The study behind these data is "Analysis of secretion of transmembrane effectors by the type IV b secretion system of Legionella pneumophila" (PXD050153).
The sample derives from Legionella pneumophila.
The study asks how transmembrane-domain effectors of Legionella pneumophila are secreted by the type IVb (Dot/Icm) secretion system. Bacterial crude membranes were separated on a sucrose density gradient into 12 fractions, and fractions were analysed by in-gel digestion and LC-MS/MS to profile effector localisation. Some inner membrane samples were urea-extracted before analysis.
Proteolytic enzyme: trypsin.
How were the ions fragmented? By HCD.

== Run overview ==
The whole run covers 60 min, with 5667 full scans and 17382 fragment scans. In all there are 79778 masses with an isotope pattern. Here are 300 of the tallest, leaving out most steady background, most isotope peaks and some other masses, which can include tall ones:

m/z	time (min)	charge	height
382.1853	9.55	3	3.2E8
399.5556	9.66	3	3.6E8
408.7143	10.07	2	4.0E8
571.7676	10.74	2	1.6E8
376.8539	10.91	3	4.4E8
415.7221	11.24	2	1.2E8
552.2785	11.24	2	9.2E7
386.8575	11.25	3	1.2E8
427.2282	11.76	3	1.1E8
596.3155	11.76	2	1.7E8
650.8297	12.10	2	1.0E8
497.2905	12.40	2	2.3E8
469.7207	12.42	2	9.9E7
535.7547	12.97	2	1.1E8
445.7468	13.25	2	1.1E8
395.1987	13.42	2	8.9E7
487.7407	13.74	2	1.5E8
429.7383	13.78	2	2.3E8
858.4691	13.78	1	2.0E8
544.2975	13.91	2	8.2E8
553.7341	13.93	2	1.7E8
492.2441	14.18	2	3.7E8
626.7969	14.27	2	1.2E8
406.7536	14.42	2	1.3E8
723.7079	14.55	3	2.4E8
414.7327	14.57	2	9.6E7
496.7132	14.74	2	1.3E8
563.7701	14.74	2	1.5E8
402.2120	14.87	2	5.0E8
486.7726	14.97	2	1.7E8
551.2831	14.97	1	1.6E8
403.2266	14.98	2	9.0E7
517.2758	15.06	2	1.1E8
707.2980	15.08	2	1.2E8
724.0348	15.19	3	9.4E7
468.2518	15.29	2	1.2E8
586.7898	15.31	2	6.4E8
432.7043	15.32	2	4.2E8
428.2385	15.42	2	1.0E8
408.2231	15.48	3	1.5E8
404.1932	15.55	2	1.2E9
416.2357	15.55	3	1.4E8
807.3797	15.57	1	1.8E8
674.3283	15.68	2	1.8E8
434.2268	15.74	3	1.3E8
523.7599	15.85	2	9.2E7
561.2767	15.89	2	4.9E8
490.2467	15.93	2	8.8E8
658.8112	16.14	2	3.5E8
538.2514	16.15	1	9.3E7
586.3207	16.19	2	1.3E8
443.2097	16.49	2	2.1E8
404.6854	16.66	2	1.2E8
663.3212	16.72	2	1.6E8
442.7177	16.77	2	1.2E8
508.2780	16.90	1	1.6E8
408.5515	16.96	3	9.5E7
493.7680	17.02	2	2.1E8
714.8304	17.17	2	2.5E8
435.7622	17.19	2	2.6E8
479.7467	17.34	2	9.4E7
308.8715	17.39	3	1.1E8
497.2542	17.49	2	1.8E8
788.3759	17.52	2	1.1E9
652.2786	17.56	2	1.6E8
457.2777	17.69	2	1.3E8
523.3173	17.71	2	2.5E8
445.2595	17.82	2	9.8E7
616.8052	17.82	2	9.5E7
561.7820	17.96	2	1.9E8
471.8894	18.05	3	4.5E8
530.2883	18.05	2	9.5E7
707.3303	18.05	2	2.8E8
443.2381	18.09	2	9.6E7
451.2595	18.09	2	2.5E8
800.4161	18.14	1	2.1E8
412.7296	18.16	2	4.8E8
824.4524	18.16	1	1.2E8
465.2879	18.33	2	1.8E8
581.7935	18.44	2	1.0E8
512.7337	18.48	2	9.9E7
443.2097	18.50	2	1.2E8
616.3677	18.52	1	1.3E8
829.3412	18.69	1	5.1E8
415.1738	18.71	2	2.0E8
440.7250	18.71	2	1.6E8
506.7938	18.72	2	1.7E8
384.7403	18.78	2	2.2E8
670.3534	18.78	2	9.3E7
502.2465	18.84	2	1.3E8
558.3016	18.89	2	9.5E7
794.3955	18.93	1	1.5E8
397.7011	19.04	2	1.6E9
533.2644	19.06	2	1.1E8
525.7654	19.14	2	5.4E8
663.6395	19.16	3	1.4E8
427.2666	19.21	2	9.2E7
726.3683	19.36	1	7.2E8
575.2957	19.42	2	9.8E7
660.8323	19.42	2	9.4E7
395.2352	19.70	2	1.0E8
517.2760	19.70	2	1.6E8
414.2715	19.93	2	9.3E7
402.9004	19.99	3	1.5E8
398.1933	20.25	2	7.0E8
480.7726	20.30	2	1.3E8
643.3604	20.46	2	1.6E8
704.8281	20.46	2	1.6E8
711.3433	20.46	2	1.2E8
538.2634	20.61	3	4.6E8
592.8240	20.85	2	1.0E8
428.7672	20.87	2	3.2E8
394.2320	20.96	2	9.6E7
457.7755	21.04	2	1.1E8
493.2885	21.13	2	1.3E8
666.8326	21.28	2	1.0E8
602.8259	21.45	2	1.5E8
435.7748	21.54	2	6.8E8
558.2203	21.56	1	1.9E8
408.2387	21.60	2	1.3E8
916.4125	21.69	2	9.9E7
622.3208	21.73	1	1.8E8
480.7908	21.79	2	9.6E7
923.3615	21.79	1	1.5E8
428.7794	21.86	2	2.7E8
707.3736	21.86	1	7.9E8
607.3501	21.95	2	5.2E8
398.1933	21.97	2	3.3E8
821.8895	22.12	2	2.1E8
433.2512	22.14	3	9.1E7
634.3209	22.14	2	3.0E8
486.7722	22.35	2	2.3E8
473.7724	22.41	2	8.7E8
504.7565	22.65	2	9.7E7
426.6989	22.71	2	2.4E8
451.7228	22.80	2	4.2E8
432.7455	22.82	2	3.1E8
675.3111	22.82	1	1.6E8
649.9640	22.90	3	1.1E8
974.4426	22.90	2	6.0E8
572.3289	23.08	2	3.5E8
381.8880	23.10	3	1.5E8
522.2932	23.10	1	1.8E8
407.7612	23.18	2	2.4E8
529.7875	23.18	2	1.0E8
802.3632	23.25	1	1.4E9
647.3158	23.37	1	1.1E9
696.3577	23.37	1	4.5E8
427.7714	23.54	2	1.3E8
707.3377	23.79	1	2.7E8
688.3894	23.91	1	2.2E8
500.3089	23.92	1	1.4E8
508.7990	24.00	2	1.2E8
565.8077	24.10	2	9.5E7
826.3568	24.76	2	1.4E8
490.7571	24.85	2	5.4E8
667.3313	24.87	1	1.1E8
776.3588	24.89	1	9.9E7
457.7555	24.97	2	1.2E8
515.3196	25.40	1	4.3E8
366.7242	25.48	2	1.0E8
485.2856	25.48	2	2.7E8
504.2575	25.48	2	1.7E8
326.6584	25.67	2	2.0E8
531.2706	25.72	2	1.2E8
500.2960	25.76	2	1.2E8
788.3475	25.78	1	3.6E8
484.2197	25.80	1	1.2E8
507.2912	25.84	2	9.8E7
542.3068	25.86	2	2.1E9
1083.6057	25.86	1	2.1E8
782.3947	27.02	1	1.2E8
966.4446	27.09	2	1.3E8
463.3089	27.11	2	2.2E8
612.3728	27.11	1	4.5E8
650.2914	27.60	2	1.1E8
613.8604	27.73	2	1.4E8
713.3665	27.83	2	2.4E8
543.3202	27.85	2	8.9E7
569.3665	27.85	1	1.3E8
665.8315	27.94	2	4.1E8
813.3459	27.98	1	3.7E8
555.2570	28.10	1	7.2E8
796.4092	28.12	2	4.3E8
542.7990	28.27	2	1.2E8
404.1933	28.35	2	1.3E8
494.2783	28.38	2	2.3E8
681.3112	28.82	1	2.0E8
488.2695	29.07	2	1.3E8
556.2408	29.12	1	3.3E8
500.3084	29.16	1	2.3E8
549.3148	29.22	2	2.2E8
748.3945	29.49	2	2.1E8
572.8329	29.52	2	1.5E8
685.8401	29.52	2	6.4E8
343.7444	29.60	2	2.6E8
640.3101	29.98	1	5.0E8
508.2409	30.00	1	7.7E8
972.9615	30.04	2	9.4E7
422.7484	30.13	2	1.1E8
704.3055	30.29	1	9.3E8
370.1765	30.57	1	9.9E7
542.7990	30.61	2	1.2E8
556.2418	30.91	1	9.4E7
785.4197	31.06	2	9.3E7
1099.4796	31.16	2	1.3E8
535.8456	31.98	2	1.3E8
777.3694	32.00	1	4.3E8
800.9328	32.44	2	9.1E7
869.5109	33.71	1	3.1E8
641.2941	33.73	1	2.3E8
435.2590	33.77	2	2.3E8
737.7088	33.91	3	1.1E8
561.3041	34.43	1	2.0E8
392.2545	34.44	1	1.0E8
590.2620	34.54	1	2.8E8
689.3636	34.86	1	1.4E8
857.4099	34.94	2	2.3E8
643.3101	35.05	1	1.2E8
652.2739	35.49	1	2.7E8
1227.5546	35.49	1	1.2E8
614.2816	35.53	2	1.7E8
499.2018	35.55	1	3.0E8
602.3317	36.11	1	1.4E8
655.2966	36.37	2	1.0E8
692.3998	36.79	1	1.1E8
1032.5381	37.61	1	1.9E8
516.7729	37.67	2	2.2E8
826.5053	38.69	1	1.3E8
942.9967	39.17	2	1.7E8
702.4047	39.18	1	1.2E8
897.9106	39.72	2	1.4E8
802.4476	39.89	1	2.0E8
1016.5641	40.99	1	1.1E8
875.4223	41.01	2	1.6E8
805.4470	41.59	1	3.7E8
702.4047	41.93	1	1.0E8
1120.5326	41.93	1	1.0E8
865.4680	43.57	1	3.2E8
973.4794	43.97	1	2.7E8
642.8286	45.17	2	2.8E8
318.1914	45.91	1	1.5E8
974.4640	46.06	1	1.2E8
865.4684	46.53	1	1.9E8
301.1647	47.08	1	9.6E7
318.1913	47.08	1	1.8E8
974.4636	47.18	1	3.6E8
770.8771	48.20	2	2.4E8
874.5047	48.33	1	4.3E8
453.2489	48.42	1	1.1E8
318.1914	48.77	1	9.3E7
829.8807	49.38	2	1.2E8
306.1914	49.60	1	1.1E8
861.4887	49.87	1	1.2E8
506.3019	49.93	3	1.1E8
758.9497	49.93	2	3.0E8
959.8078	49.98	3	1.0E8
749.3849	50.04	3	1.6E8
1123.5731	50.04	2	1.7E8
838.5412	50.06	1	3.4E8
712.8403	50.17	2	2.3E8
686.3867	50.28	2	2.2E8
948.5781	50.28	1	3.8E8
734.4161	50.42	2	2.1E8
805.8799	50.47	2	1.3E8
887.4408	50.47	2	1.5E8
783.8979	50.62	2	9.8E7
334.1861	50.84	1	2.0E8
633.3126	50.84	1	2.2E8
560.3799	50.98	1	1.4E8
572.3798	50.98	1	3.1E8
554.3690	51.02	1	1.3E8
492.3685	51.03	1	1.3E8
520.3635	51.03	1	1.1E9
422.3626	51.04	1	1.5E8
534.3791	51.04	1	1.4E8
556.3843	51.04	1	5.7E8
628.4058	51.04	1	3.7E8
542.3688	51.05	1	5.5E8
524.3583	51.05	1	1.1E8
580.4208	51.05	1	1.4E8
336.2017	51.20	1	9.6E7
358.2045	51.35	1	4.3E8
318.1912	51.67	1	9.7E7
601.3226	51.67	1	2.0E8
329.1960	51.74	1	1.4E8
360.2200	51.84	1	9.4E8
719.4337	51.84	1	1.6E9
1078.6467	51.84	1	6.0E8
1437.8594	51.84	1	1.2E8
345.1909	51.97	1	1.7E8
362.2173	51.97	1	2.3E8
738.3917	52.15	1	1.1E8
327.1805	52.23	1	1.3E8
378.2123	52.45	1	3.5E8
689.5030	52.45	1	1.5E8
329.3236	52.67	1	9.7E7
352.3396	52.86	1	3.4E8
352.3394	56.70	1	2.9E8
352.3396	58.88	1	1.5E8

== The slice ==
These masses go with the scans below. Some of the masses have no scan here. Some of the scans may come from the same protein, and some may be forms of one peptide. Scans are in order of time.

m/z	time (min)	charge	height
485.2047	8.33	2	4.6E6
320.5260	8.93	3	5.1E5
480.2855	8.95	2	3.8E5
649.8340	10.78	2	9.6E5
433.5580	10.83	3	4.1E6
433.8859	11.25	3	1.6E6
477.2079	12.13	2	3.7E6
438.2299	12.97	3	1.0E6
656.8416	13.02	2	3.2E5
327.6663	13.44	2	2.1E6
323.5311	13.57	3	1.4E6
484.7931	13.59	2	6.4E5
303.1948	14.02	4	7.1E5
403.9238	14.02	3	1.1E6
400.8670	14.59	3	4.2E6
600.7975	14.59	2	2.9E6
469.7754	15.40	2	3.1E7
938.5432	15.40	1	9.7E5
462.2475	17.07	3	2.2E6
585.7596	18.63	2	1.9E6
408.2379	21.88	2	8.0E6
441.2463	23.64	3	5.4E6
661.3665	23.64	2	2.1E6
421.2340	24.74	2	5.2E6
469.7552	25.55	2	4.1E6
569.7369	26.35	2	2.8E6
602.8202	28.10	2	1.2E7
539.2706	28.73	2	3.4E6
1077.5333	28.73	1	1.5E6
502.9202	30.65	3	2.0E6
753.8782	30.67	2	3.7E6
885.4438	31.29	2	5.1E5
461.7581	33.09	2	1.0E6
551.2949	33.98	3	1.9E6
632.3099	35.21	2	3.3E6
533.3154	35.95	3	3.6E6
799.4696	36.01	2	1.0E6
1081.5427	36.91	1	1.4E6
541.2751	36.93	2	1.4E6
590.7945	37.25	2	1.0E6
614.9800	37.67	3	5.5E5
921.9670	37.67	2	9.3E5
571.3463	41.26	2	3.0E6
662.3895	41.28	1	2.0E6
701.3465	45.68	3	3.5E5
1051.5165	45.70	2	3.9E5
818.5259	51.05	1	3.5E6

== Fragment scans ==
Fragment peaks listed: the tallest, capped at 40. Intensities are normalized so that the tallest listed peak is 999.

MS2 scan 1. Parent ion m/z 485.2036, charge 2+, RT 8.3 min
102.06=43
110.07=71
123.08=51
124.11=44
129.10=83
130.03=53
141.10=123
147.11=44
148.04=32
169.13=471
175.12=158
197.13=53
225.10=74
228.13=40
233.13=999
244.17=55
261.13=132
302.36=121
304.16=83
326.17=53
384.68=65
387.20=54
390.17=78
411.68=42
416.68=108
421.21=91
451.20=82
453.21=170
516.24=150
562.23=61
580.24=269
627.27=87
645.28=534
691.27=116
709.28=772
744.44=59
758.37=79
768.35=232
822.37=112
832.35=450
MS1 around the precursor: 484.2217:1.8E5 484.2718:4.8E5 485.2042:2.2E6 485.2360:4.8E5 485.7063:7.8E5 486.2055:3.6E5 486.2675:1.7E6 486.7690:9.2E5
Peak annotations:
102.06 imm(E)
175.12 y1
197.13 b2-CH4SO
233.13 a2
261.13 b2
304.16 y2
326.17 b3-CH4SO
387.20 y3-CH4SO
390.17 b3
411.68 y6++
451.20 y3
453.21 precursor-CH4SO++
516.24 y4-CH4SO
562.23 y4-H2O
580.24 y4
645.28 y5-CH4SO
691.27 y5-H2O
709.28 y5
758.37 y6-CH4SO
822.37 y6
Possible sequences: {"M[Oxidation]IEEM[Oxidation]ER": "99%"}
Protein: DNA translocase FtsK (JBJ86_14875, A0A129WBF9)

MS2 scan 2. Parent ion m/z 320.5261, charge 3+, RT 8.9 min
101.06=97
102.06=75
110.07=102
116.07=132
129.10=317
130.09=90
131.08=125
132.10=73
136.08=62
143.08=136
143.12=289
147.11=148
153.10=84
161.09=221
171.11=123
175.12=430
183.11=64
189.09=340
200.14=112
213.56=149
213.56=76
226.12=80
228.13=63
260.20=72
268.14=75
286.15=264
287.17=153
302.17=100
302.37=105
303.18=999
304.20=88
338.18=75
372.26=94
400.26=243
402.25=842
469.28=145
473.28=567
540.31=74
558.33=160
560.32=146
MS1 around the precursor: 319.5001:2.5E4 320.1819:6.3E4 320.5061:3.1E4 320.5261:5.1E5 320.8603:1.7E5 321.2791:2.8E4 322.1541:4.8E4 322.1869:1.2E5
Peak annotations:
143.12 int(AV-CO)
171.11 int(AV)
175.12 y1
183.11 b2-NH3
200.14 b2
228.13 int(VQ)
286.15 y2-NH3
287.17 b3
303.18 y2
372.26 a4
400.26 b4
402.25 y3
469.28 b5-H2O
473.28 y4
540.31 b6-H2O
558.33 b6
560.32 y5
Possible sequences: {"KASISAVQR": "99%"}
Protein: DNA translocase FtsK (JBJ86_14875, A0A129WBF9)

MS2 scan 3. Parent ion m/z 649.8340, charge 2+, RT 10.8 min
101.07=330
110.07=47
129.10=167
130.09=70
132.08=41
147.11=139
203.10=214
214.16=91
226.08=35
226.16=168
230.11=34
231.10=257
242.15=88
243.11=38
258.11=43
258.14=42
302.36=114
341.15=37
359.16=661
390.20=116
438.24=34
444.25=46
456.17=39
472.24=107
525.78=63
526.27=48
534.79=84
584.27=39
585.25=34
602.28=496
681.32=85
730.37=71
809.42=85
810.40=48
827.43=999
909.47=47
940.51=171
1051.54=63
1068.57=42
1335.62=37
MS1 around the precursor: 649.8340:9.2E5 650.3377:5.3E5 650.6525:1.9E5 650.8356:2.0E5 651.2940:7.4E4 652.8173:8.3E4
Peak annotations:
101.07 imm(Q)
129.10 y1-H2O
130.09 y1-NH3
147.11 y1
203.10 a2
214.16 int(QL-CO)
226.16 int(PK)
230.11 int(EQ-CO)
231.10 b2
242.15 int(QL)
258.11 int(EQ)
258.14 y2-H2O
341.15 b3-H2O
359.16 b3
390.20 y3
438.24 int(PKPD)
444.25 a4
456.17 int(PDNE)
472.24 b4
525.78 y9-H2O++
526.27 y9-NH3++
534.79 y9++
584.27 y5-H2O
585.25 y5-NH3
602.28 y5
681.32 int(PKPDNE)
730.37 y6
809.42 y7-H2O
810.40 y7-NH3
827.43 y7
909.47 b8
940.51 y8
1051.54 y9-NH3
1068.57 y9
Possible sequences: {"TEQLPKPDNEK": "99%"}
Protein: DNA translocase FtsK (JBJ86_14875, A0A129WBF9)

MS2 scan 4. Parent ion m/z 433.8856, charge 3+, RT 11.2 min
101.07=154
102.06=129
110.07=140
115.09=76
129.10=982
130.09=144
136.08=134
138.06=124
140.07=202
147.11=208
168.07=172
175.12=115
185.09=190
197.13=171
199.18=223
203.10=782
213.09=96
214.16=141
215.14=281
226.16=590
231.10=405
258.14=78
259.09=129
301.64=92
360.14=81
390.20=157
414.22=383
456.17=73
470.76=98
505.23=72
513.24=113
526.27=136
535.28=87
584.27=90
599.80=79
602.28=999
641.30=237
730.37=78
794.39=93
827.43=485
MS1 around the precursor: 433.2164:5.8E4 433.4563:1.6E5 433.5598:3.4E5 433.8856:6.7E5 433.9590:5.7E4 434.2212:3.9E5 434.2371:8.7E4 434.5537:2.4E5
Against scan 3, the neutral mass is about 0.98 Da heavier. The peaks in common include that scan's b2, y1, y3, y5, y6 and y7. Shifted by that mass, divided by the ion's charge: scan 3's b3 to 360.14, y9++ to 535.28.
Peak annotations:
102.06 imm(E)
129.10 y1-H2O
130.09 y1-NH3
147.11 y1
203.10 a2
213.09 b2-H2O
226.16 int(PK)
231.10 b2
258.14 y2-H2O
259.09 int(EQ[Deamidated])
301.64 y5++
360.14 b3
390.20 y3
414.22 y7++
456.17 int(PDNE)
470.76 y8++
505.23 y4
526.27 y9-H2O++
535.28 y9++
584.27 y5-H2O
599.80 y10++
602.28 y5
730.37 y6
827.43 y7
Possible sequences: {"TEQ[Deamidated]LPKPDNEK": "99%"}
Protein: DNA translocase FtsK (JBJ86_14875, A0A129WBF9)

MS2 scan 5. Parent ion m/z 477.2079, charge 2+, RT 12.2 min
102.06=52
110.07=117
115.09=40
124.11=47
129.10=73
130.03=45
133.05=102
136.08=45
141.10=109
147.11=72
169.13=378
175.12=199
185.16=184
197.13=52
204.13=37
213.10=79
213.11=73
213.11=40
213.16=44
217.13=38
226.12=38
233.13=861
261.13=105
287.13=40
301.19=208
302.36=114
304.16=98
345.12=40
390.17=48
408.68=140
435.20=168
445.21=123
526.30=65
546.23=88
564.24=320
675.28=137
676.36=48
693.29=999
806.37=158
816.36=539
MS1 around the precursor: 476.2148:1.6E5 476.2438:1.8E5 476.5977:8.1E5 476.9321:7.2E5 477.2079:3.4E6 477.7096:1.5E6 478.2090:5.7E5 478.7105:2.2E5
Relative to scan 1, the neutral mass is about 15.99 Da lighter. Recurring here: that scan's b2, b3, y1 and y2. Shifted by that mass: that scan's y3 to 435.20, y4 to 564.24, y5 to 693.29, y6 to 806.37.
Peak annotations:
102.06 imm(E)
175.12 y1
197.13 b2-CH4SO
233.13 a2
261.13 b2
287.13 y2-NH3
304.16 y2
390.17 b3
435.20 y3
445.21 precursor-CH4SO++
546.23 y4-H2O
564.24 y4
675.28 y5-H2O
693.29 y5
806.37 y6
Possible sequences: {"M[Oxidation]IEEMER": "99%"}
Protein: DNA translocase FtsK (JBJ86_14875, A0A129WBF9)

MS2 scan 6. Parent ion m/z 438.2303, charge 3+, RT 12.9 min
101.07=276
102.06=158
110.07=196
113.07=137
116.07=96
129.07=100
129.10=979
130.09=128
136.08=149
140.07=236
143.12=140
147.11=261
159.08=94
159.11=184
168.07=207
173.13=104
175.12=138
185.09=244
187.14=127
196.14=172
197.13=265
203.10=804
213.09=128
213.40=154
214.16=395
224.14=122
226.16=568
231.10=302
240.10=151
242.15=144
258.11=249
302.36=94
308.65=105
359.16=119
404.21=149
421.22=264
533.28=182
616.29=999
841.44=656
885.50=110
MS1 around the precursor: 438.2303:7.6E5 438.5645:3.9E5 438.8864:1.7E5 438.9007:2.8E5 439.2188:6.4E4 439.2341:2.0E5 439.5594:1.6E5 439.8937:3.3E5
Relative to scan 3, the neutral mass is about 14.02 Da heavier. Recurring here: scan 3's b2, b3 and y1. Moved by the same mass: scan 3's y3 to 404.21, y5 to 616.29, y7 to 841.44.
Peak annotations:
101.07 imm(Q)
102.06 imm(E)
129.10 y1-H2O
130.09 y1-NH3
147.11 y1
203.10 a2
213.09 b2-H2O
214.16 int(QL-CO)
226.16 int(PK)
231.10 b2
240.10 int(EQ-H2O)
242.15 int(QL)
258.11 int(EQ)
308.65 y5++
359.16 b3
404.21 y3
421.22 y7++
533.28 y9-NH3++
616.29 y5
841.44 y7
Possible sequences: {"TEQLPKPDNE[Methyl]K": "85%"}
Protein: DNA translocase FtsK (JBJ86_14875, A0A129WBF9)

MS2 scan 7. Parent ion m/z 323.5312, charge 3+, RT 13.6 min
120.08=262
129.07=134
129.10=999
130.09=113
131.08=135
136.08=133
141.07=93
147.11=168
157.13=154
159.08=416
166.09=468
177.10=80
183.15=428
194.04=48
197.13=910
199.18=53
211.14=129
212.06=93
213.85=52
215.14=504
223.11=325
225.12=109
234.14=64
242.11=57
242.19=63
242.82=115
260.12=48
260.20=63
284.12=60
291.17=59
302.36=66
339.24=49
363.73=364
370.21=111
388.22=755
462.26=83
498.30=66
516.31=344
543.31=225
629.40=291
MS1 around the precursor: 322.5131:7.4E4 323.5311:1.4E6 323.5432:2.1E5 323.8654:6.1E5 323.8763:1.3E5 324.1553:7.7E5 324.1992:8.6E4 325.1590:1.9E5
Peak annotations:
129.10 y1-H2O
130.09 y1-NH3
147.11 y1
215.14 a2
225.12 b2-H2O
234.14 y2
242.11 int(PGS)
242.82 y7+++
291.17 y3
339.24 int(PLK)
363.73 y7++
370.21 y4-H2O
388.22 y4
498.30 y5-H2O
516.31 y5
629.40 y6
Possible sequences: {"ELPLKPGSK": "99%"}
Protein: Class I SAM-dependent methyltransferase (JBK99_12535, A0AAN2RPW2)

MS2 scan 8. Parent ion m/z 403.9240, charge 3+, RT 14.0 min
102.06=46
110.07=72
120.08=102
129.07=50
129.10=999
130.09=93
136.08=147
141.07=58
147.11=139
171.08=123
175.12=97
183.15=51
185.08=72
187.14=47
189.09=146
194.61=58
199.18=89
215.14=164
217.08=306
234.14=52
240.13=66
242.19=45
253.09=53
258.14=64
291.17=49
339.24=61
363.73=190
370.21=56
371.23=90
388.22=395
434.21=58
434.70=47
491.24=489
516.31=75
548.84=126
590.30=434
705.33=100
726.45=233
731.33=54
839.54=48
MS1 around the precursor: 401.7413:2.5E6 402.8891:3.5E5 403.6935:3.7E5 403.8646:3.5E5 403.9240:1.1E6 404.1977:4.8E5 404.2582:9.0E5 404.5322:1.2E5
Against scan 7, the neutral mass is about 241.18 Da heavier. Shared peaks include scan 7's y1, y2, y3, y4, y5 and y7++.
Peak annotations:
102.06 imm(E)
129.10 y1-H2O
130.09 y1-NH3
147.11 y1
194.61 y4++
234.14 y2
242.19 b2
291.17 y3
339.24 int(PLK)
363.73 y7++
370.21 y4-H2O
371.23 b3
388.22 y4
516.31 y5
548.84 y10++
726.45 y7
839.54 y8
Possible sequences: {"IKELPLKPGSK": "99%"}
Protein: Class I SAM-dependent methyltransferase (JBK99_12535, A0AAN2RPW2)

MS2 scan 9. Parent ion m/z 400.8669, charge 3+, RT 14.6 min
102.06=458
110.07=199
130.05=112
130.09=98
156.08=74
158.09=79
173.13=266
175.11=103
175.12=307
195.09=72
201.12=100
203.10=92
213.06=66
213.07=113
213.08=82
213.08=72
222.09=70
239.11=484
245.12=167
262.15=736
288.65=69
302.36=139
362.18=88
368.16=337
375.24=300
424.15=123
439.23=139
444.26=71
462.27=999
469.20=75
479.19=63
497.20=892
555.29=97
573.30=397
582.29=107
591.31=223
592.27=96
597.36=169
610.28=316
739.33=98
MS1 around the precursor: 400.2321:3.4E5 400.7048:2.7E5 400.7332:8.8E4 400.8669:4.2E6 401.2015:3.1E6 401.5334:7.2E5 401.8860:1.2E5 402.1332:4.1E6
Peak annotations:
102.06 imm(E)
110.07 imm(H)
158.09 y1-NH3
173.13 int(SL-CO)
175.12 y1
201.12 int(SL)
239.11 b2
245.12 y2-NH3
262.15 y2
368.16 b3
375.24 y3
444.26 y4-H2O
462.27 y4
469.20 a4
479.19 b4-H2O
497.20 b4
573.30 y5-H2O
582.29 a5
591.31 y5
592.27 b5-H2O
610.28 b5
739.33 b6
Possible sequences: {"THEELESLSR": "99%"}
Protein: DNA translocase FtsK (JBJ86_14875, A0A129WBF9)

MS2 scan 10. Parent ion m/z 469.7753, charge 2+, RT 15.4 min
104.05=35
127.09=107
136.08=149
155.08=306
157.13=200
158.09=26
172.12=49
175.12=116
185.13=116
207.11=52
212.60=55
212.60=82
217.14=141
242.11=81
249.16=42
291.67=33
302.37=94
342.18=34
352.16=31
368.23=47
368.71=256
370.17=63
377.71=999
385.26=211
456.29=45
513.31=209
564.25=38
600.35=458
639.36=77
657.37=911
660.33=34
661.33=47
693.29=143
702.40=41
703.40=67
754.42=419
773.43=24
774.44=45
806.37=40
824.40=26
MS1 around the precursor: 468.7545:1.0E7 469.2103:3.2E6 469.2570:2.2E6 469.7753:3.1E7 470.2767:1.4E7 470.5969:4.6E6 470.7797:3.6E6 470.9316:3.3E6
Peak annotations:
127.09 int(PG-CO)
155.08 int(PG)
157.13 a2
158.09 y1-NH3
175.12 y1
185.13 b2
242.11 int(PGS)
291.67 y6-H2O++
368.23 y3-NH3
368.71 y8-H2O++
370.17 int(PGSGA)
377.71 y8++
385.26 y3
456.29 y4
513.31 y5
600.35 y6
639.36 y7-H2O
657.37 y7
754.42 y8
Possible sequences: {"LAPGSGAPLR": "99%"}
Protein: DNA translocase FtsK (JBJ86_14875, A0A129WBF9)

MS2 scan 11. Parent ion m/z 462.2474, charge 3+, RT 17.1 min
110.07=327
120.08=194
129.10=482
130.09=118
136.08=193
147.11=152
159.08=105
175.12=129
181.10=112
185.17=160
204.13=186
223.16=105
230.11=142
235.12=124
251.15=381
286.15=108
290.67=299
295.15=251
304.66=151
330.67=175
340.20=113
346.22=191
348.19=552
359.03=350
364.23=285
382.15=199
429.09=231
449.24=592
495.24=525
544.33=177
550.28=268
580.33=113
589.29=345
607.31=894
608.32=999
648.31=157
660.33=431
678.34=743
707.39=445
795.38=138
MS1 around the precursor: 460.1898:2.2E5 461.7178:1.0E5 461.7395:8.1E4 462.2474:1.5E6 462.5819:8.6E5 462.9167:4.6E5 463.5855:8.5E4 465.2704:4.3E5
Peak annotations:
110.07 imm(H)
129.10 y1-H2O
130.09 y1-NH3
147.11 y1
159.08 int(GT)
181.10 b2-CH4SO
204.13 y2
223.16 int(HL-CO)
230.11 int(AGT)
235.12 int(PH)
251.15 int(HL)
295.15 y7-H2O++
304.66 b5++
330.67 y8-H2O++
348.19 y4
364.23 int(HLL)
382.15 b3
449.24 y5
495.24 b4
544.33 b5-CH4SO
550.28 y6
580.33 a5
589.29 y7-H2O
607.31 y7
608.32 b5
660.33 y8-H2O
678.34 y8
707.39 b6
Possible sequences: {"M[Oxidation]PHLLVAGTTGSGK": "99%"}
Protein: DNA translocase FtsK (JBJ86_14875, A0A129WBF9)

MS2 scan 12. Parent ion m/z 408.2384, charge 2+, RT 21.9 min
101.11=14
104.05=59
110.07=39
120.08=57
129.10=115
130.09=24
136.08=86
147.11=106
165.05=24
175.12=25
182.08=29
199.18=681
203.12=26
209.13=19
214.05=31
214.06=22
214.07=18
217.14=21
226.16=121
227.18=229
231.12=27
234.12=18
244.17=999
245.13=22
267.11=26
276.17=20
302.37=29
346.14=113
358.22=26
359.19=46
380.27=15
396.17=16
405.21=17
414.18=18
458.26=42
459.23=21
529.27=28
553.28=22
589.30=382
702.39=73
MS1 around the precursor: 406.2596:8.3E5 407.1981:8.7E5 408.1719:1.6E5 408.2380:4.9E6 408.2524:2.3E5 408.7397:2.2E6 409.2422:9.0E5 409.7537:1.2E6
Peak annotations:
101.11 imm(K)
104.05 imm(M)
129.10 y1-H2O
130.09 y1-NH3
147.11 y1
199.18 a2
203.12 int(MV-CO)
217.14 int(IM-CO)
226.16 y2-H2O
227.18 b2
231.12 int(MV)
244.17 y2
245.13 int(IM)
346.14 int(MVD)
358.22 b3
359.19 y3
458.26 y4
459.23 int(IMVD)
589.30 y5
702.39 y6
Possible sequences: {"LIMVDPK": "99%"}
Protein: DNA translocase FtsK (JBJ86_14875, A0A129WBF9)

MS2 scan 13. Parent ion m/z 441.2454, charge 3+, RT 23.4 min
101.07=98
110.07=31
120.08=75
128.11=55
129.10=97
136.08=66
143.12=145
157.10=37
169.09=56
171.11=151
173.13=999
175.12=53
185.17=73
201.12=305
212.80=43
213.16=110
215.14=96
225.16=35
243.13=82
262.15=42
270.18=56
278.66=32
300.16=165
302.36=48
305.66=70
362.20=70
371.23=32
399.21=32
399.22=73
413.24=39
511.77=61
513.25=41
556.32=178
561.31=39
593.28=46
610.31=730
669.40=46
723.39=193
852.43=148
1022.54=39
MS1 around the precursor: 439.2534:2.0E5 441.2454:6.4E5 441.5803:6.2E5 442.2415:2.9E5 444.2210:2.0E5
Peak annotations:
110.07 imm(H)
129.10 int(VG-CO)
143.12 int(GL-CO)
157.10 int(VG)
171.11 int(GL)
173.13 a2
175.12 y1
201.12 b2
215.14 int(LE-CO)
243.13 int(LE)
262.15 y2
270.18 int(VGL)
300.16 int(GLE)
305.66 y5++
362.20 y6++
399.21 y3
399.22 int(VGLE)
413.24 int(GLEL)
511.77 y9++
513.25 y4
561.31 y10++
593.28 y5-NH3
610.31 y5
723.39 y6
852.43 y7
1022.54 y9
Possible sequences: {"TVVGLELPNHSR": "99%"}
Protein: DNA translocase FtsK (JBJ86_14875, A0A129WBF9)

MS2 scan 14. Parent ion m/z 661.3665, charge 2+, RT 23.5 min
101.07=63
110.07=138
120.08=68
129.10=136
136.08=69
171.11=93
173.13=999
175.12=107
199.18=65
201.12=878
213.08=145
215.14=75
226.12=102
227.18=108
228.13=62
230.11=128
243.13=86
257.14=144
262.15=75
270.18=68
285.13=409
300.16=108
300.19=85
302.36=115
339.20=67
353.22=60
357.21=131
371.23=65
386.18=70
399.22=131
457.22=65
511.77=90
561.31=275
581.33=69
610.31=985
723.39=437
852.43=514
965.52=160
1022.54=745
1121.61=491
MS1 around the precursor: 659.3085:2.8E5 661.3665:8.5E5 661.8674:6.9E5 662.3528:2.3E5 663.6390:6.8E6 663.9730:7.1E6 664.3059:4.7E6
Same neutral mass as scan 13, in a different charge state and at about the same time. The peaks in common include scan 13's y1, y2, y5, y6, y7, y9, y9++ and y10++.
Peak annotations:
110.07 imm(H)
171.11 int(GL)
173.13 a2
175.12 y1
201.12 b2
215.14 int(LE-CO)
243.13 int(LE)
262.15 y2
270.18 int(VGL)
300.16 int(GLE)
300.19 b3
339.20 b4-H2O
357.21 b4
399.22 int(VGLE)
511.77 y9++
561.31 y10++
581.33 b6-H2O
610.31 y5
723.39 y6
852.43 y7
965.52 y8
1022.54 y9
1121.61 y10
Possible sequences: {"TVVGLELPNHSR": "99%"}
Protein: DNA translocase FtsK (JBJ86_14875, A0A129WBF9)

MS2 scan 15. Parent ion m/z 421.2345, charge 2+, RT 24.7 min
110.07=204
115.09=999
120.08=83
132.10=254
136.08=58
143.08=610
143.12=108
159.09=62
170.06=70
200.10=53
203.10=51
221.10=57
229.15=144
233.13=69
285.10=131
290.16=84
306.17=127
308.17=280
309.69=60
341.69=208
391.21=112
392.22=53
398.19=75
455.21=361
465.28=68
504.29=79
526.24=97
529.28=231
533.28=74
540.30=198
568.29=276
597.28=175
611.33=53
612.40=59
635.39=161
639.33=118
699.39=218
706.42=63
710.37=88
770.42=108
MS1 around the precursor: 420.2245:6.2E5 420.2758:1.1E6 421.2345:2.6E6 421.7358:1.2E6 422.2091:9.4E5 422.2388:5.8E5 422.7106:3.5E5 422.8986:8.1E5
Peak annotations:
110.07 imm(H)
115.09 a2
132.10 y1
143.08 b2
200.10 b3
285.10 int(HM[Oxidation])
308.17 int(GIH)
392.22 y3
398.19 int(IHM[Oxidation])
455.21 int(GIHM[Oxidation])
465.28 y4-CH4SO
529.28 y4
533.28 b6-CH4SO
597.28 b6
635.39 y6-CH4SO
699.39 y6
706.42 y7-CH4SO
710.37 b7
770.42 y7
Possible sequences: {"AAGIHM[Oxidation]IL": "99%"}
Protein: DNA translocase FtsK (JBJ86_14875, A0A129WBF9)

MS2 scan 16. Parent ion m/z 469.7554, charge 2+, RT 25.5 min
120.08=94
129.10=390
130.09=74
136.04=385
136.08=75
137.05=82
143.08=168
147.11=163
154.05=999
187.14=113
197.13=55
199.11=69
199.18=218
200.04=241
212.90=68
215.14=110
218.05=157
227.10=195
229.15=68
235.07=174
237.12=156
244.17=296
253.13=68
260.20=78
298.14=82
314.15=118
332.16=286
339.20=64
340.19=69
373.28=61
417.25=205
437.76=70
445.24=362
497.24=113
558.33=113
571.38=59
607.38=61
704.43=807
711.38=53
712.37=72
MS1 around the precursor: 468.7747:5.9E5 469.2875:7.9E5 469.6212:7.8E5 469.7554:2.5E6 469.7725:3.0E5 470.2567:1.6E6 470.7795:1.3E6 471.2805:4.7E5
Peak annotations:
120.08 imm(F)
129.10 y1-H2O
130.09 y1-NH3
147.11 y1
235.07 b2
260.20 y2
314.15 int(PSF-H2O)
332.16 int(PSF)
373.28 y3
437.76 precursor-CH4SO++
445.24 int(PSFI)
558.33 int(PSFII)
607.38 y5
704.43 y6
Possible sequences: {"SM[Oxidation]PSFIIK": "99%"}
Protein: DNA translocase FtsK (JBJ86_14875, A0A129WBF9)

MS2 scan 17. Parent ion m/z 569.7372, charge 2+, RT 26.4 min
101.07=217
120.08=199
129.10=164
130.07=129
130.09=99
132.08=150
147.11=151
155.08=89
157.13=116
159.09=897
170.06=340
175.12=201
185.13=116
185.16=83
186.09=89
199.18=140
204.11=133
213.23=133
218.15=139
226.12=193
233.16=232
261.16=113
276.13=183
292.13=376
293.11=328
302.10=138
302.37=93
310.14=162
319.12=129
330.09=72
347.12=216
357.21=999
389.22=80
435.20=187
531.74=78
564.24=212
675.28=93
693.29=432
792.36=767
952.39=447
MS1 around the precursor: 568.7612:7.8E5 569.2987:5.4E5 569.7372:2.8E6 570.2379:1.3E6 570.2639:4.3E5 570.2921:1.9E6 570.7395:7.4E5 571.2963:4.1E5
Peak annotations:
159.09 imm(W)
175.12 y1
319.12 a2
347.12 b2
435.20 y3
564.24 y4
675.28 y5-H2O
693.29 y5
792.36 y6
952.39 y7
Possible sequences: {"WC[Carbamidomethyl]VEEMER": "99%"}
Protein: DNA translocase FtsK (JBJ86_14875, A0A129WBF9)

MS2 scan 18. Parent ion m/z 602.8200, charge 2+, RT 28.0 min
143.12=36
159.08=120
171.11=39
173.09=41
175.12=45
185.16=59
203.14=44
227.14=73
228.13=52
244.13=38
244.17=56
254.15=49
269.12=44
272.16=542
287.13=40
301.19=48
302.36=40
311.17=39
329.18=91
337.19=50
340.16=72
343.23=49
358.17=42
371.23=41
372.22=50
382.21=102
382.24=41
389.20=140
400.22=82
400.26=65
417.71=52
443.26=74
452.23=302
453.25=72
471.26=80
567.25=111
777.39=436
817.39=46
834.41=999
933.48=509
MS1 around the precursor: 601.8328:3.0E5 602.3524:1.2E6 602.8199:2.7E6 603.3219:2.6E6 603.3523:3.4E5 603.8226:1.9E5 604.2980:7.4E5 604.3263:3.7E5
Peak annotations:
143.12 int(GI-CO)
159.08 b2
171.11 int(GI)
175.12 y1
244.17 a3
254.15 b3-H2O
272.16 b3
343.23 a4
371.23 b4
389.20 y7++
417.71 y8++
452.23 y4
567.25 y5
777.39 y7
817.39 y8-NH3
834.41 y8
933.48 y9
Possible sequences: {"TGIVGPLDGGYR": "99%"}
Protein: DNA translocase FtsK (JBJ86_14875, A0A129WBF9)

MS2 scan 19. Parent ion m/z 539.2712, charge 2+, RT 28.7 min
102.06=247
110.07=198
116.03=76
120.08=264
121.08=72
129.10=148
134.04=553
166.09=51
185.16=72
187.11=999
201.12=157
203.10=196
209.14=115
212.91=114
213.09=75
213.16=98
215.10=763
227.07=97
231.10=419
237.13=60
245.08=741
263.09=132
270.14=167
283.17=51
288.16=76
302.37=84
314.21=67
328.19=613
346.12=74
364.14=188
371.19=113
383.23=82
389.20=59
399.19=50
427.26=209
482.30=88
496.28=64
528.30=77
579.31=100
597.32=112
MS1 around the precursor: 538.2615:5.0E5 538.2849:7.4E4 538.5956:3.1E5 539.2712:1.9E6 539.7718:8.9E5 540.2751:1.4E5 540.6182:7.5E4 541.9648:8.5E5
Peak annotations:
102.06 imm(E)
116.03 y1-H2O
134.04 y1
185.16 int(VL-CO)
187.11 a2
201.12 int(VT)
203.10 int(TE-CO)
213.09 int(TE-H2O)
213.16 int(VL)
215.10 b2
231.10 int(TE)
245.08 y2-H2O
263.09 y2
270.14 int(VTS-H2O)
288.16 int(VTS)
314.21 int(LVT)
328.19 b3
346.12 y3-H2O
364.14 y3
389.20 int(TSVT)
427.26 b4
528.30 b5
597.32 b6-H2O
Possible sequences: {"DVLVTSVTED": "99%"}
Protein: DNA translocase FtsK (JBJ86_14875, A0A129WBF9)

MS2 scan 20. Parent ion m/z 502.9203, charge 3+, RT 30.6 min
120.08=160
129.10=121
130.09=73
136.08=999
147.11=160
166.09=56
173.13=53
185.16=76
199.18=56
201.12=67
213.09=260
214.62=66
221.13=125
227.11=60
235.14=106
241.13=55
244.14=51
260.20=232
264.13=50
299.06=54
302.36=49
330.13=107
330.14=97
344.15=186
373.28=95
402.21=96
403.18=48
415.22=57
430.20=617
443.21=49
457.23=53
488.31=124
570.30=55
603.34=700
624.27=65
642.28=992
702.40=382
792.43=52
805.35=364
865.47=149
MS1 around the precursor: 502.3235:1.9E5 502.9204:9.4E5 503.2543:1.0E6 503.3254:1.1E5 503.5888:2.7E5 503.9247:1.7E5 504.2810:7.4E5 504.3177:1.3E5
Peak annotations:
129.10 y1-H2O
130.09 y1-NH3
136.08 imm(Y)
147.11 y1
213.09 int(PD)
227.11 b2-NH3
244.14 b2
260.20 y2
264.13 b5++
330.13 int(VDD)
344.15 int(DDI)
373.28 y3
402.21 a4
403.18 b7++
430.20 b4
443.21 int(VDDI)
457.23 int(DDIL)
488.31 y4
603.34 y5
642.28 b6
702.40 y6
805.35 b7
865.47 y7
Possible sequences: {"SRGEPDYVDDILK": "99%"}
Protein: DNA translocase FtsK (JBJ86_14875, A0A129WBF9)

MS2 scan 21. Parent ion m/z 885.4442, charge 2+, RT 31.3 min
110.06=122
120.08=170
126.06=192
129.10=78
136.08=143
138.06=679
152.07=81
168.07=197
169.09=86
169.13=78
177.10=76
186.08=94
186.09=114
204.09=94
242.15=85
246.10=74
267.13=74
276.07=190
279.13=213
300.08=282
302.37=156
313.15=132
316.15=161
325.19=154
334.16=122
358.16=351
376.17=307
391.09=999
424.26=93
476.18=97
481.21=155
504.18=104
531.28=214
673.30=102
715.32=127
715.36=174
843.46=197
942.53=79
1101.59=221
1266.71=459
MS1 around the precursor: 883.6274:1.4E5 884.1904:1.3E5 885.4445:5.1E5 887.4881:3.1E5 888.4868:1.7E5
Peak annotations: nothing assigned
Possible sequences: no peptide assigned

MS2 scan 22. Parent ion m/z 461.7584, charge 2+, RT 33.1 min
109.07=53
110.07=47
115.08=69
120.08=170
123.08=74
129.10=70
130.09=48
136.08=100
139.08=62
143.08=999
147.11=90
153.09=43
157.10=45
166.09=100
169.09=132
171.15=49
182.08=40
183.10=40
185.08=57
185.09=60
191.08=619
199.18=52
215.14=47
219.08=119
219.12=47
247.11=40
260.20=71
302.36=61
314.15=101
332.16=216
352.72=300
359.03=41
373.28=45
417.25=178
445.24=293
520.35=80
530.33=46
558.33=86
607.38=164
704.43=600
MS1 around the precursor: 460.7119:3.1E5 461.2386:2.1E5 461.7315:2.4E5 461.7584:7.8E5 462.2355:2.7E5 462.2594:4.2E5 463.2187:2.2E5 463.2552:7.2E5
Relative to scan 16, this peptide measures about 15.99 Da lighter. The peaks in common include scan 16's y1, y2, y3, y5 and y6. Shifted by that mass: that scan's b2 to 219.08.
Peak annotations:
120.08 imm(F)
129.10 y1-H2O
130.09 y1-NH3
147.11 y1
157.10 int(PS-CO)
185.09 int(PS)
191.08 a2
219.08 b2
260.20 y2
314.15 int(PSF-H2O)
332.16 int(PSF)
352.72 y6++
373.28 y3
445.24 int(PSFI)
520.35 y4
558.33 int(PSFII)
607.38 y5
704.43 y6
Possible sequences: {"SMPSFIIK": "98%"}
Protein: DNA translocase FtsK (JBJ86_14875, A0A129WBF9)

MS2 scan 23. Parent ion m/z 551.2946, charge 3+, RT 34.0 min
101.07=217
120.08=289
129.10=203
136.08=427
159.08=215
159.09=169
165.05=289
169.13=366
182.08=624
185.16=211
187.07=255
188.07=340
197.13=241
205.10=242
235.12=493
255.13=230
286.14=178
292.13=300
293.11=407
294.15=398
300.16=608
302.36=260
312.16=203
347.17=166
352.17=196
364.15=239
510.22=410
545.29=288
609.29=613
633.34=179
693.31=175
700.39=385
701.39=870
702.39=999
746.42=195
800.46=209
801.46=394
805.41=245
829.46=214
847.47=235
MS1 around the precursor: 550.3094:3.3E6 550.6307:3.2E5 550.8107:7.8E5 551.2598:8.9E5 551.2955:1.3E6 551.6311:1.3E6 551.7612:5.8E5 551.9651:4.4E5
Peak annotations:
129.10 y1-H2O
286.14 b3
294.15 y2
510.22 y4
545.29 precursor-H2O+++
609.29 y5
633.34 b6
746.42 b7
805.41 y7
829.46 b8-H2O
847.47 b8
Possible sequences: {"DGIPHLLTPVVTDM[Oxidation]K": "99%"}
Protein: DNA translocase FtsK (JBJ86_14875, A0A129WBF9)

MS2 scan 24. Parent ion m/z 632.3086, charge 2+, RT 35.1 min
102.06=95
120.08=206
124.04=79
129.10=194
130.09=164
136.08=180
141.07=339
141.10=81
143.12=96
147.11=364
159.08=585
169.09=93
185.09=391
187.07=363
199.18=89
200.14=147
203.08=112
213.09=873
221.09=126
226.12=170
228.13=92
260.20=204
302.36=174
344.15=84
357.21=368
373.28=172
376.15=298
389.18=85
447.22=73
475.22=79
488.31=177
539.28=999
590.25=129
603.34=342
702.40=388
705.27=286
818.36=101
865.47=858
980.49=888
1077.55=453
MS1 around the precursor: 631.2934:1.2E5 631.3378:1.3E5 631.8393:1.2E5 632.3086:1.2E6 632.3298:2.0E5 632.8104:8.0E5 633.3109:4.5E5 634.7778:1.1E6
Compared with scan 20, the neutral mass is about 243.14 Da lighter. The peaks in common include that scan's y1, y2, y3, y4, y5, y6 and y7. Shifted by that mass: that scan's b4 to 187.07 (b2 here).
Peak annotations:
102.06 imm(E)
129.10 y1-H2O
130.09 y1-NH3
136.08 imm(Y)
147.11 y1
159.08 a2
185.09 int(PD-CO)
187.07 b2
213.09 int(PD)
260.20 y2
344.15 int(DDI)
373.28 y3
376.15 int(PDY)
475.22 int(PDYV)
488.31 y4
539.28 y9++
590.25 int(PDYVD)
603.34 y5
702.40 y6
705.27 int(PDYVDD)
865.47 y7
980.49 y8
1077.55 y9
Possible sequences: {"GEPDYVDDILK": "99%"}
Protein: DNA translocase FtsK (JBJ86_14875, A0A129WBF9)

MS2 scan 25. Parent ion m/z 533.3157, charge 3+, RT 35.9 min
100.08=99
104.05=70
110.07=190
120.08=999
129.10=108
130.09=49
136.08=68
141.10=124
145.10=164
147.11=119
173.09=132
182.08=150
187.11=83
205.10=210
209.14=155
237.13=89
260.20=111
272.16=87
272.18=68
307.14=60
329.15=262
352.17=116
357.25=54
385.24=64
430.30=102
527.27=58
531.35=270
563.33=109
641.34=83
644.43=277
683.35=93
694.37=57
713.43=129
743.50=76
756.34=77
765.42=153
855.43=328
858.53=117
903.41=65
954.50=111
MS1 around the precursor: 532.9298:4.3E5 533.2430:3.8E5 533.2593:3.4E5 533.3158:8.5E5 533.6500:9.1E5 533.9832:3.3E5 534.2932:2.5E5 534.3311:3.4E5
Peak annotations:
129.10 y1-H2O
130.09 y1-NH3
145.10 a2
147.11 y1
173.09 b2
260.20 y2
272.16 int(LTG)
385.24 int(LTGL)
430.30 y4
531.35 y5
641.34 b6
644.43 y6
713.43 y13++
743.50 y7
855.43 b8
858.53 y8
954.50 b9
Possible sequences: {"ATQRPSVDVLTGLIK": "99%"}
Protein: DNA translocase FtsK (JBJ86_14875, A0A129WBF9)

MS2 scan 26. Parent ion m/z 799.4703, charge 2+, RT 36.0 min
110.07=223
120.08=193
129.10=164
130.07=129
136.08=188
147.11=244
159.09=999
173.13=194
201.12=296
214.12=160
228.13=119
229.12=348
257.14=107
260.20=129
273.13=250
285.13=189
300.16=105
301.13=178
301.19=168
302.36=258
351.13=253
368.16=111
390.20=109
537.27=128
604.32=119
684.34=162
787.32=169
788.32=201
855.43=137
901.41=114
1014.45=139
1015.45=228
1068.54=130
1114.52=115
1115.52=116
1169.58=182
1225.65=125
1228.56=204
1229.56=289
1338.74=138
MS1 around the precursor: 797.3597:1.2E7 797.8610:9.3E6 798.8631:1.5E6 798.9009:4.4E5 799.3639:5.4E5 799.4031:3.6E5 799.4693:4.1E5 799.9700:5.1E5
The same neutral mass as scan 25, at another charge and at about the same time. Recurring here: scan 25's b8, y1 and y2.
Peak annotations:
129.10 y1-H2O
147.11 y1
260.20 y2
604.32 b12-H2O++
855.43 b8
1225.65 b12
1338.74 b13
Possible sequences: {"ATQRPSVDVLTGLIK": "80%"}
Protein: DNA translocase FtsK (JBJ86_14875, A0A129WBF9), if the peptide is right

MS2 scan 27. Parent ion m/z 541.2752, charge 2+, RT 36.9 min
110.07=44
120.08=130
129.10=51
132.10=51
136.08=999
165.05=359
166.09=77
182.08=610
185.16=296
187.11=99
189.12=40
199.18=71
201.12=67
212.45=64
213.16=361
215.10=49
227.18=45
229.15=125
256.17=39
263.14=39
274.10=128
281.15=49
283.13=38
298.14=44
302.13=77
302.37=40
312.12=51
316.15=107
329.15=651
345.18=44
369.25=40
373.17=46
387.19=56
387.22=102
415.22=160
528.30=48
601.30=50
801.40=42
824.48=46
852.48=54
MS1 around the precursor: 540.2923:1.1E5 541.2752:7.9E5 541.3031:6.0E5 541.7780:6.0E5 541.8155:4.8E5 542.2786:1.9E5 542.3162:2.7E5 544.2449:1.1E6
Peak annotations:
136.08 imm(Y)
182.08 y1
201.12 b2
263.14 y2-H2O
274.10 int(SAD)
281.15 y2
298.14 b3-H2O
302.13 int(SDV)
316.15 b3
373.17 int(SADV)
387.19 int(LSAD)
387.22 a4
415.22 b4
528.30 b5
801.40 b8
Possible sequences: {"LSDVLSADVY": "99%"}
Protein: DNA translocase FtsK (JBJ86_14875, A0A129WBF9)

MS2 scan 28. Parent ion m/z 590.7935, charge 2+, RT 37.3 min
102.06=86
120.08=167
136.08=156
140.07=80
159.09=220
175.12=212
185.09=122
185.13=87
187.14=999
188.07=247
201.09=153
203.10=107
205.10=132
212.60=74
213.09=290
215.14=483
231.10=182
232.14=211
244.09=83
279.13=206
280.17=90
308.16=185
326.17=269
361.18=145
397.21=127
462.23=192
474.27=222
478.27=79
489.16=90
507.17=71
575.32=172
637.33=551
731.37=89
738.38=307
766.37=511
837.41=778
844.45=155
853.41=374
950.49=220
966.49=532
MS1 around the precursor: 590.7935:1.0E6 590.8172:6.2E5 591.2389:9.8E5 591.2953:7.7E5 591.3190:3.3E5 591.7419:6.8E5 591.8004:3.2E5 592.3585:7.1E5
Peak annotations:
102.06 a1
136.08 imm(Y)
175.12 y1
185.13 int(IA)
187.14 int(TI-CO)
201.09 int(AE)
203.10 a2
213.09 b2-H2O
215.14 int(TI)
231.10 b2
232.14 y2
326.17 b3-H2O
361.18 y3
397.21 b4-H2O
474.27 y4
637.33 y5
766.37 y6
837.41 y7
950.49 y8
Possible sequences: {"ETIAEYLEGR": "90%"}
Protein: Class I SAM-dependent methyltransferase (JBK99_12535, A0AAN2RPW2)

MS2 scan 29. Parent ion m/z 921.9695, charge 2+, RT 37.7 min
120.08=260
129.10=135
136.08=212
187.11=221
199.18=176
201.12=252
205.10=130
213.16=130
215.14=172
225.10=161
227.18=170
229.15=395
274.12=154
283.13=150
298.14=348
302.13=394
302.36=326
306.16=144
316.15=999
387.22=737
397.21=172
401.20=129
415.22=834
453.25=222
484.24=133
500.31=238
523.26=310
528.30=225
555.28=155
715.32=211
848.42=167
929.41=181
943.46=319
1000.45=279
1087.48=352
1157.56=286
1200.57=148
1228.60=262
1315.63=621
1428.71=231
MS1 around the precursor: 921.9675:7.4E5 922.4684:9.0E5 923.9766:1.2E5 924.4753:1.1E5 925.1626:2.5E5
Relative to scan 27, the neutral mass is about 761.39 Da heavier. Recurring here: scan 27's b2, b3, b4 and b5. Shifted by that mass: scan 27's y1 to 943.46 (y8 here).
Peak annotations:
136.08 imm(Y)
201.12 b2
213.16 int(VL)
225.10 int(HS)
229.15 y2
298.14 b3-H2O
302.13 int(SDV)
316.15 b3
387.22 a4
397.21 b4-H2O
415.22 b4
453.25 y4
500.31 a5
528.30 b5
943.46 y8
1157.56 y10
1228.60 y11
1315.63 y12
1428.71 y13
Possible sequences: {"LSDVLSADVYQQAHSPL": "99%"}
Protein: DNA translocase FtsK (JBJ86_14875, A0A129WBF9)

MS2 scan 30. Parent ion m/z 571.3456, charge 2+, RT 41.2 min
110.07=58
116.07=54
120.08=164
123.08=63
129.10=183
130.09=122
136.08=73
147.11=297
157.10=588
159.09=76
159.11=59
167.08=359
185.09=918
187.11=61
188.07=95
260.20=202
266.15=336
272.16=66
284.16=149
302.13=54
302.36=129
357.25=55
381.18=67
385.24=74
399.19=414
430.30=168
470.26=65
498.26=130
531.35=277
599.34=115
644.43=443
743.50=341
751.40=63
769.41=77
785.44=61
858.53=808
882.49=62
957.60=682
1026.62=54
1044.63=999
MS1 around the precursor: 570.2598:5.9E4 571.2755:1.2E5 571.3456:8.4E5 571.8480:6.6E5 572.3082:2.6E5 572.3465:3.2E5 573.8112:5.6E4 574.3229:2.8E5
Relative to scan 25, this peptide measures about 456.25 Da lighter. Shared peaks include that scan's y1, y2, y4, y5, y6, y7 and y8. Moved by the same mass: scan 25's b6 to 185.09 (b2 here), b8 to 399.19 (b4 here), b9 to 498.26 (b5 here).
Peak annotations:
129.10 y1-H2O
130.09 y1-NH3
147.11 y1
157.10 a2
159.11 int(SV-CO)
167.08 b2-H2O
185.09 b2
187.11 int(SV)
260.20 y2
266.15 b3-H2O
272.16 int(LTG)
284.16 b3
302.13 int(SVD)
381.18 b4-H2O
385.24 int(LTGL)
399.19 b4
430.30 y4
470.26 a5
498.26 b5
531.35 y5
644.43 y6
743.50 y7
751.40 b8-H2O
769.41 b8
858.53 y8
882.49 b9
957.60 y9
1026.62 y10-H2O
1044.63 y10
Possible sequences: {"PSVDVLTGLIK": "99%"}
Protein: DNA translocase FtsK (JBJ86_14875, A0A129WBF9)

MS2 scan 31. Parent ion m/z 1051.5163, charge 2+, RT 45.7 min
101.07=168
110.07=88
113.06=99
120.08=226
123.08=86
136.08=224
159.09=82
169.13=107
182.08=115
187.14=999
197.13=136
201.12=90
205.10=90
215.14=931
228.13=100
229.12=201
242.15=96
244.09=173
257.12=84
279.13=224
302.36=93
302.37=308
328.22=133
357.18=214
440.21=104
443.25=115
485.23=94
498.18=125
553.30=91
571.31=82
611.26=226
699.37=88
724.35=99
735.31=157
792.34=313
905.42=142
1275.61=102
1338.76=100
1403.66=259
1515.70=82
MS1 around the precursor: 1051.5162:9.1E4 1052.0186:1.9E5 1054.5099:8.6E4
Peak annotations:
101.07 imm(Q)
110.07 imm(H)
136.08 imm(Y)
182.08 y1
187.14 a2
197.13 b2-H2O
201.12 int(LD-CO)
215.14 b2
229.12 int(LD)
242.15 int(QL)
244.09 int(DQ)
257.12 int(QQ)
328.22 b3
357.18 int(LDQ)
443.25 b4
485.23 int(LDQQ)
553.30 b5-H2O
571.31 b5
699.37 b6
735.31 y6
792.34 y7
905.42 y8
1275.61 y11
1403.66 y13
Possible sequences: {"TILDQQGAEQLLGHGDMLY": "99%"}
Protein: DNA translocase FtsK (JBJ86_14875, A0A129WBF9)

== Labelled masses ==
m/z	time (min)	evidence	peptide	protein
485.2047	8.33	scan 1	M[Oxidation]IEEM[Oxidation]ER	DNA translocase FtsK (A0A129WBF9)
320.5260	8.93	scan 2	KASISAVQR	DNA translocase FtsK (A0A129WBF9)
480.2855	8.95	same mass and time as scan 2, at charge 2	KASISAVQR	DNA translocase FtsK (A0A129WBF9)
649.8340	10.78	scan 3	TEQLPKPDNEK	DNA translocase FtsK (A0A129WBF9)
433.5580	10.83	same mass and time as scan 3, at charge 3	TEQLPKPDNEK	DNA translocase FtsK (A0A129WBF9)
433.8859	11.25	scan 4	TEQ[Deamidated]LPKPDNEK	DNA translocase FtsK (A0A129WBF9)
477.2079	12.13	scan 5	M[Oxidation]IEEMER	DNA translocase FtsK (A0A129WBF9)
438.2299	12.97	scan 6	TEQLPKPDNE[Methyl]K	DNA translocase FtsK (A0A129WBF9)
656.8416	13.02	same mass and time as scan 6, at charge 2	TEQLPKPDNE[Methyl]K	DNA translocase FtsK (A0A129WBF9)
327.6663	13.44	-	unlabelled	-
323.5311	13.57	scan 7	ELPLKPGSK	Class I SAM-dependent methyltransferase (A0AAN2RPW2)
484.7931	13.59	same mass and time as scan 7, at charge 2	ELPLKPGSK	Class I SAM-dependent methyltransferase (A0AAN2RPW2)
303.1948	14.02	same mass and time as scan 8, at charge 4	IKELPLKPGSK	Class I SAM-dependent methyltransferase (A0AAN2RPW2)
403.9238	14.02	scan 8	IKELPLKPGSK	Class I SAM-dependent methyltransferase (A0AAN2RPW2)
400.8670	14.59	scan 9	THEELESLSR	DNA translocase FtsK (A0A129WBF9)
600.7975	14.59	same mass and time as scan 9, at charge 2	THEELESLSR	DNA translocase FtsK (A0A129WBF9)
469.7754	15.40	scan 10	LAPGSGAPLR	DNA translocase FtsK (A0A129WBF9)
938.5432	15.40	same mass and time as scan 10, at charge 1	LAPGSGAPLR	DNA translocase FtsK (A0A129WBF9)
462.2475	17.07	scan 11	M[Oxidation]PHLLVAGTTGSGK	DNA translocase FtsK (A0A129WBF9)
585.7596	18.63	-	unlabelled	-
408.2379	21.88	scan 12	LIMVDPK	DNA translocase FtsK (A0A129WBF9)
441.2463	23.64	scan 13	TVVGLELPNHSR	DNA translocase FtsK (A0A129WBF9)
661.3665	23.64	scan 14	TVVGLELPNHSR	DNA translocase FtsK (A0A129WBF9)
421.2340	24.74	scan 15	AAGIHM[Oxidation]IL	DNA translocase FtsK (A0A129WBF9)
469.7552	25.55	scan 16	SM[Oxidation]PSFIIK	DNA translocase FtsK (A0A129WBF9)
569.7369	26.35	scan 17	WC[Carbamidomethyl]VEEMER	DNA translocase FtsK (A0A129WBF9)
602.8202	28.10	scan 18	TGIVGPLDGGYR	DNA translocase FtsK (A0A129WBF9)
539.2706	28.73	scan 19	DVLVTSVTED	DNA translocase FtsK (A0A129WBF9)
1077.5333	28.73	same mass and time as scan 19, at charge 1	DVLVTSVTED	DNA translocase FtsK (A0A129WBF9)
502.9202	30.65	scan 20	SRGEPDYVDDILK	DNA translocase FtsK (A0A129WBF9)
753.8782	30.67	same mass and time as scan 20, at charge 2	SRGEPDYVDDILK	DNA translocase FtsK (A0A129WBF9)
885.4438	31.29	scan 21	unlabelled	-
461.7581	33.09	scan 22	SMPSFIIK	DNA translocase FtsK (A0A129WBF9)
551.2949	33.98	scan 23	DGIPHLLTPVVTDM[Oxidation]K	DNA translocase FtsK (A0A129WBF9)
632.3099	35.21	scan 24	GEPDYVDDILK	DNA translocase FtsK (A0A129WBF9)
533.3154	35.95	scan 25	ATQRPSVDVLTGLIK	DNA translocase FtsK (A0A129WBF9)
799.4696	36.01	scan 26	ATQRPSVDVLTGLIK (uncertain)	DNA translocase FtsK (A0A129WBF9), if the peptide is right
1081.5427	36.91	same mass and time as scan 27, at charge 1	LSDVLSADVY	DNA translocase FtsK (A0A129WBF9)
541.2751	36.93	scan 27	LSDVLSADVY	DNA translocase FtsK (A0A129WBF9)
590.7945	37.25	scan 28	ETIAEYLEGR	Class I SAM-dependent methyltransferase (A0AAN2RPW2)
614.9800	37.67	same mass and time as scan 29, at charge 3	LSDVLSADVYQQAHSPL	DNA translocase FtsK (A0A129WBF9)
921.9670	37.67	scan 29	LSDVLSADVYQQAHSPL	DNA translocase FtsK (A0A129WBF9)
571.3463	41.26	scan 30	PSVDVLTGLIK	DNA translocase FtsK (A0A129WBF9)
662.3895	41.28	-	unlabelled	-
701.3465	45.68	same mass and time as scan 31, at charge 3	TILDQQGAEQLLGHGDMLY	DNA translocase FtsK (A0A129WBF9)
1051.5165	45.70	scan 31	TILDQQGAEQLLGHGDMLY	DNA translocase FtsK (A0A129WBF9)
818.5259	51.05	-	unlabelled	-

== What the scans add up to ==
- Scans 1, 2, 3, 4, 5, 6, 9, 10, 11, 12, 13, 14, 15, 16, 17, 18, 19, 20, 22, 23, 24, 25, 27, 29, 30 and 31: 21 peptides of DNA translocase FtsK (JBJ86_14875, A0A129WBF9). These scans cover residues 16-23, 235-245, 317-326, 392-403, 408-424, 444-457, 479-485, 493-507, 515-522, 607-629, 648-676, 696-708, 746-754 and 766-794 of its 794 residues. Scan 26 may belong here too.
- Scans 7, 8 and 28: 3 peptides of Class I SAM-dependent methyltransferase (JBK99_12535, A0AAN2RPW2). These scans cover residues 33-43 and 177-186 of its 239 residues.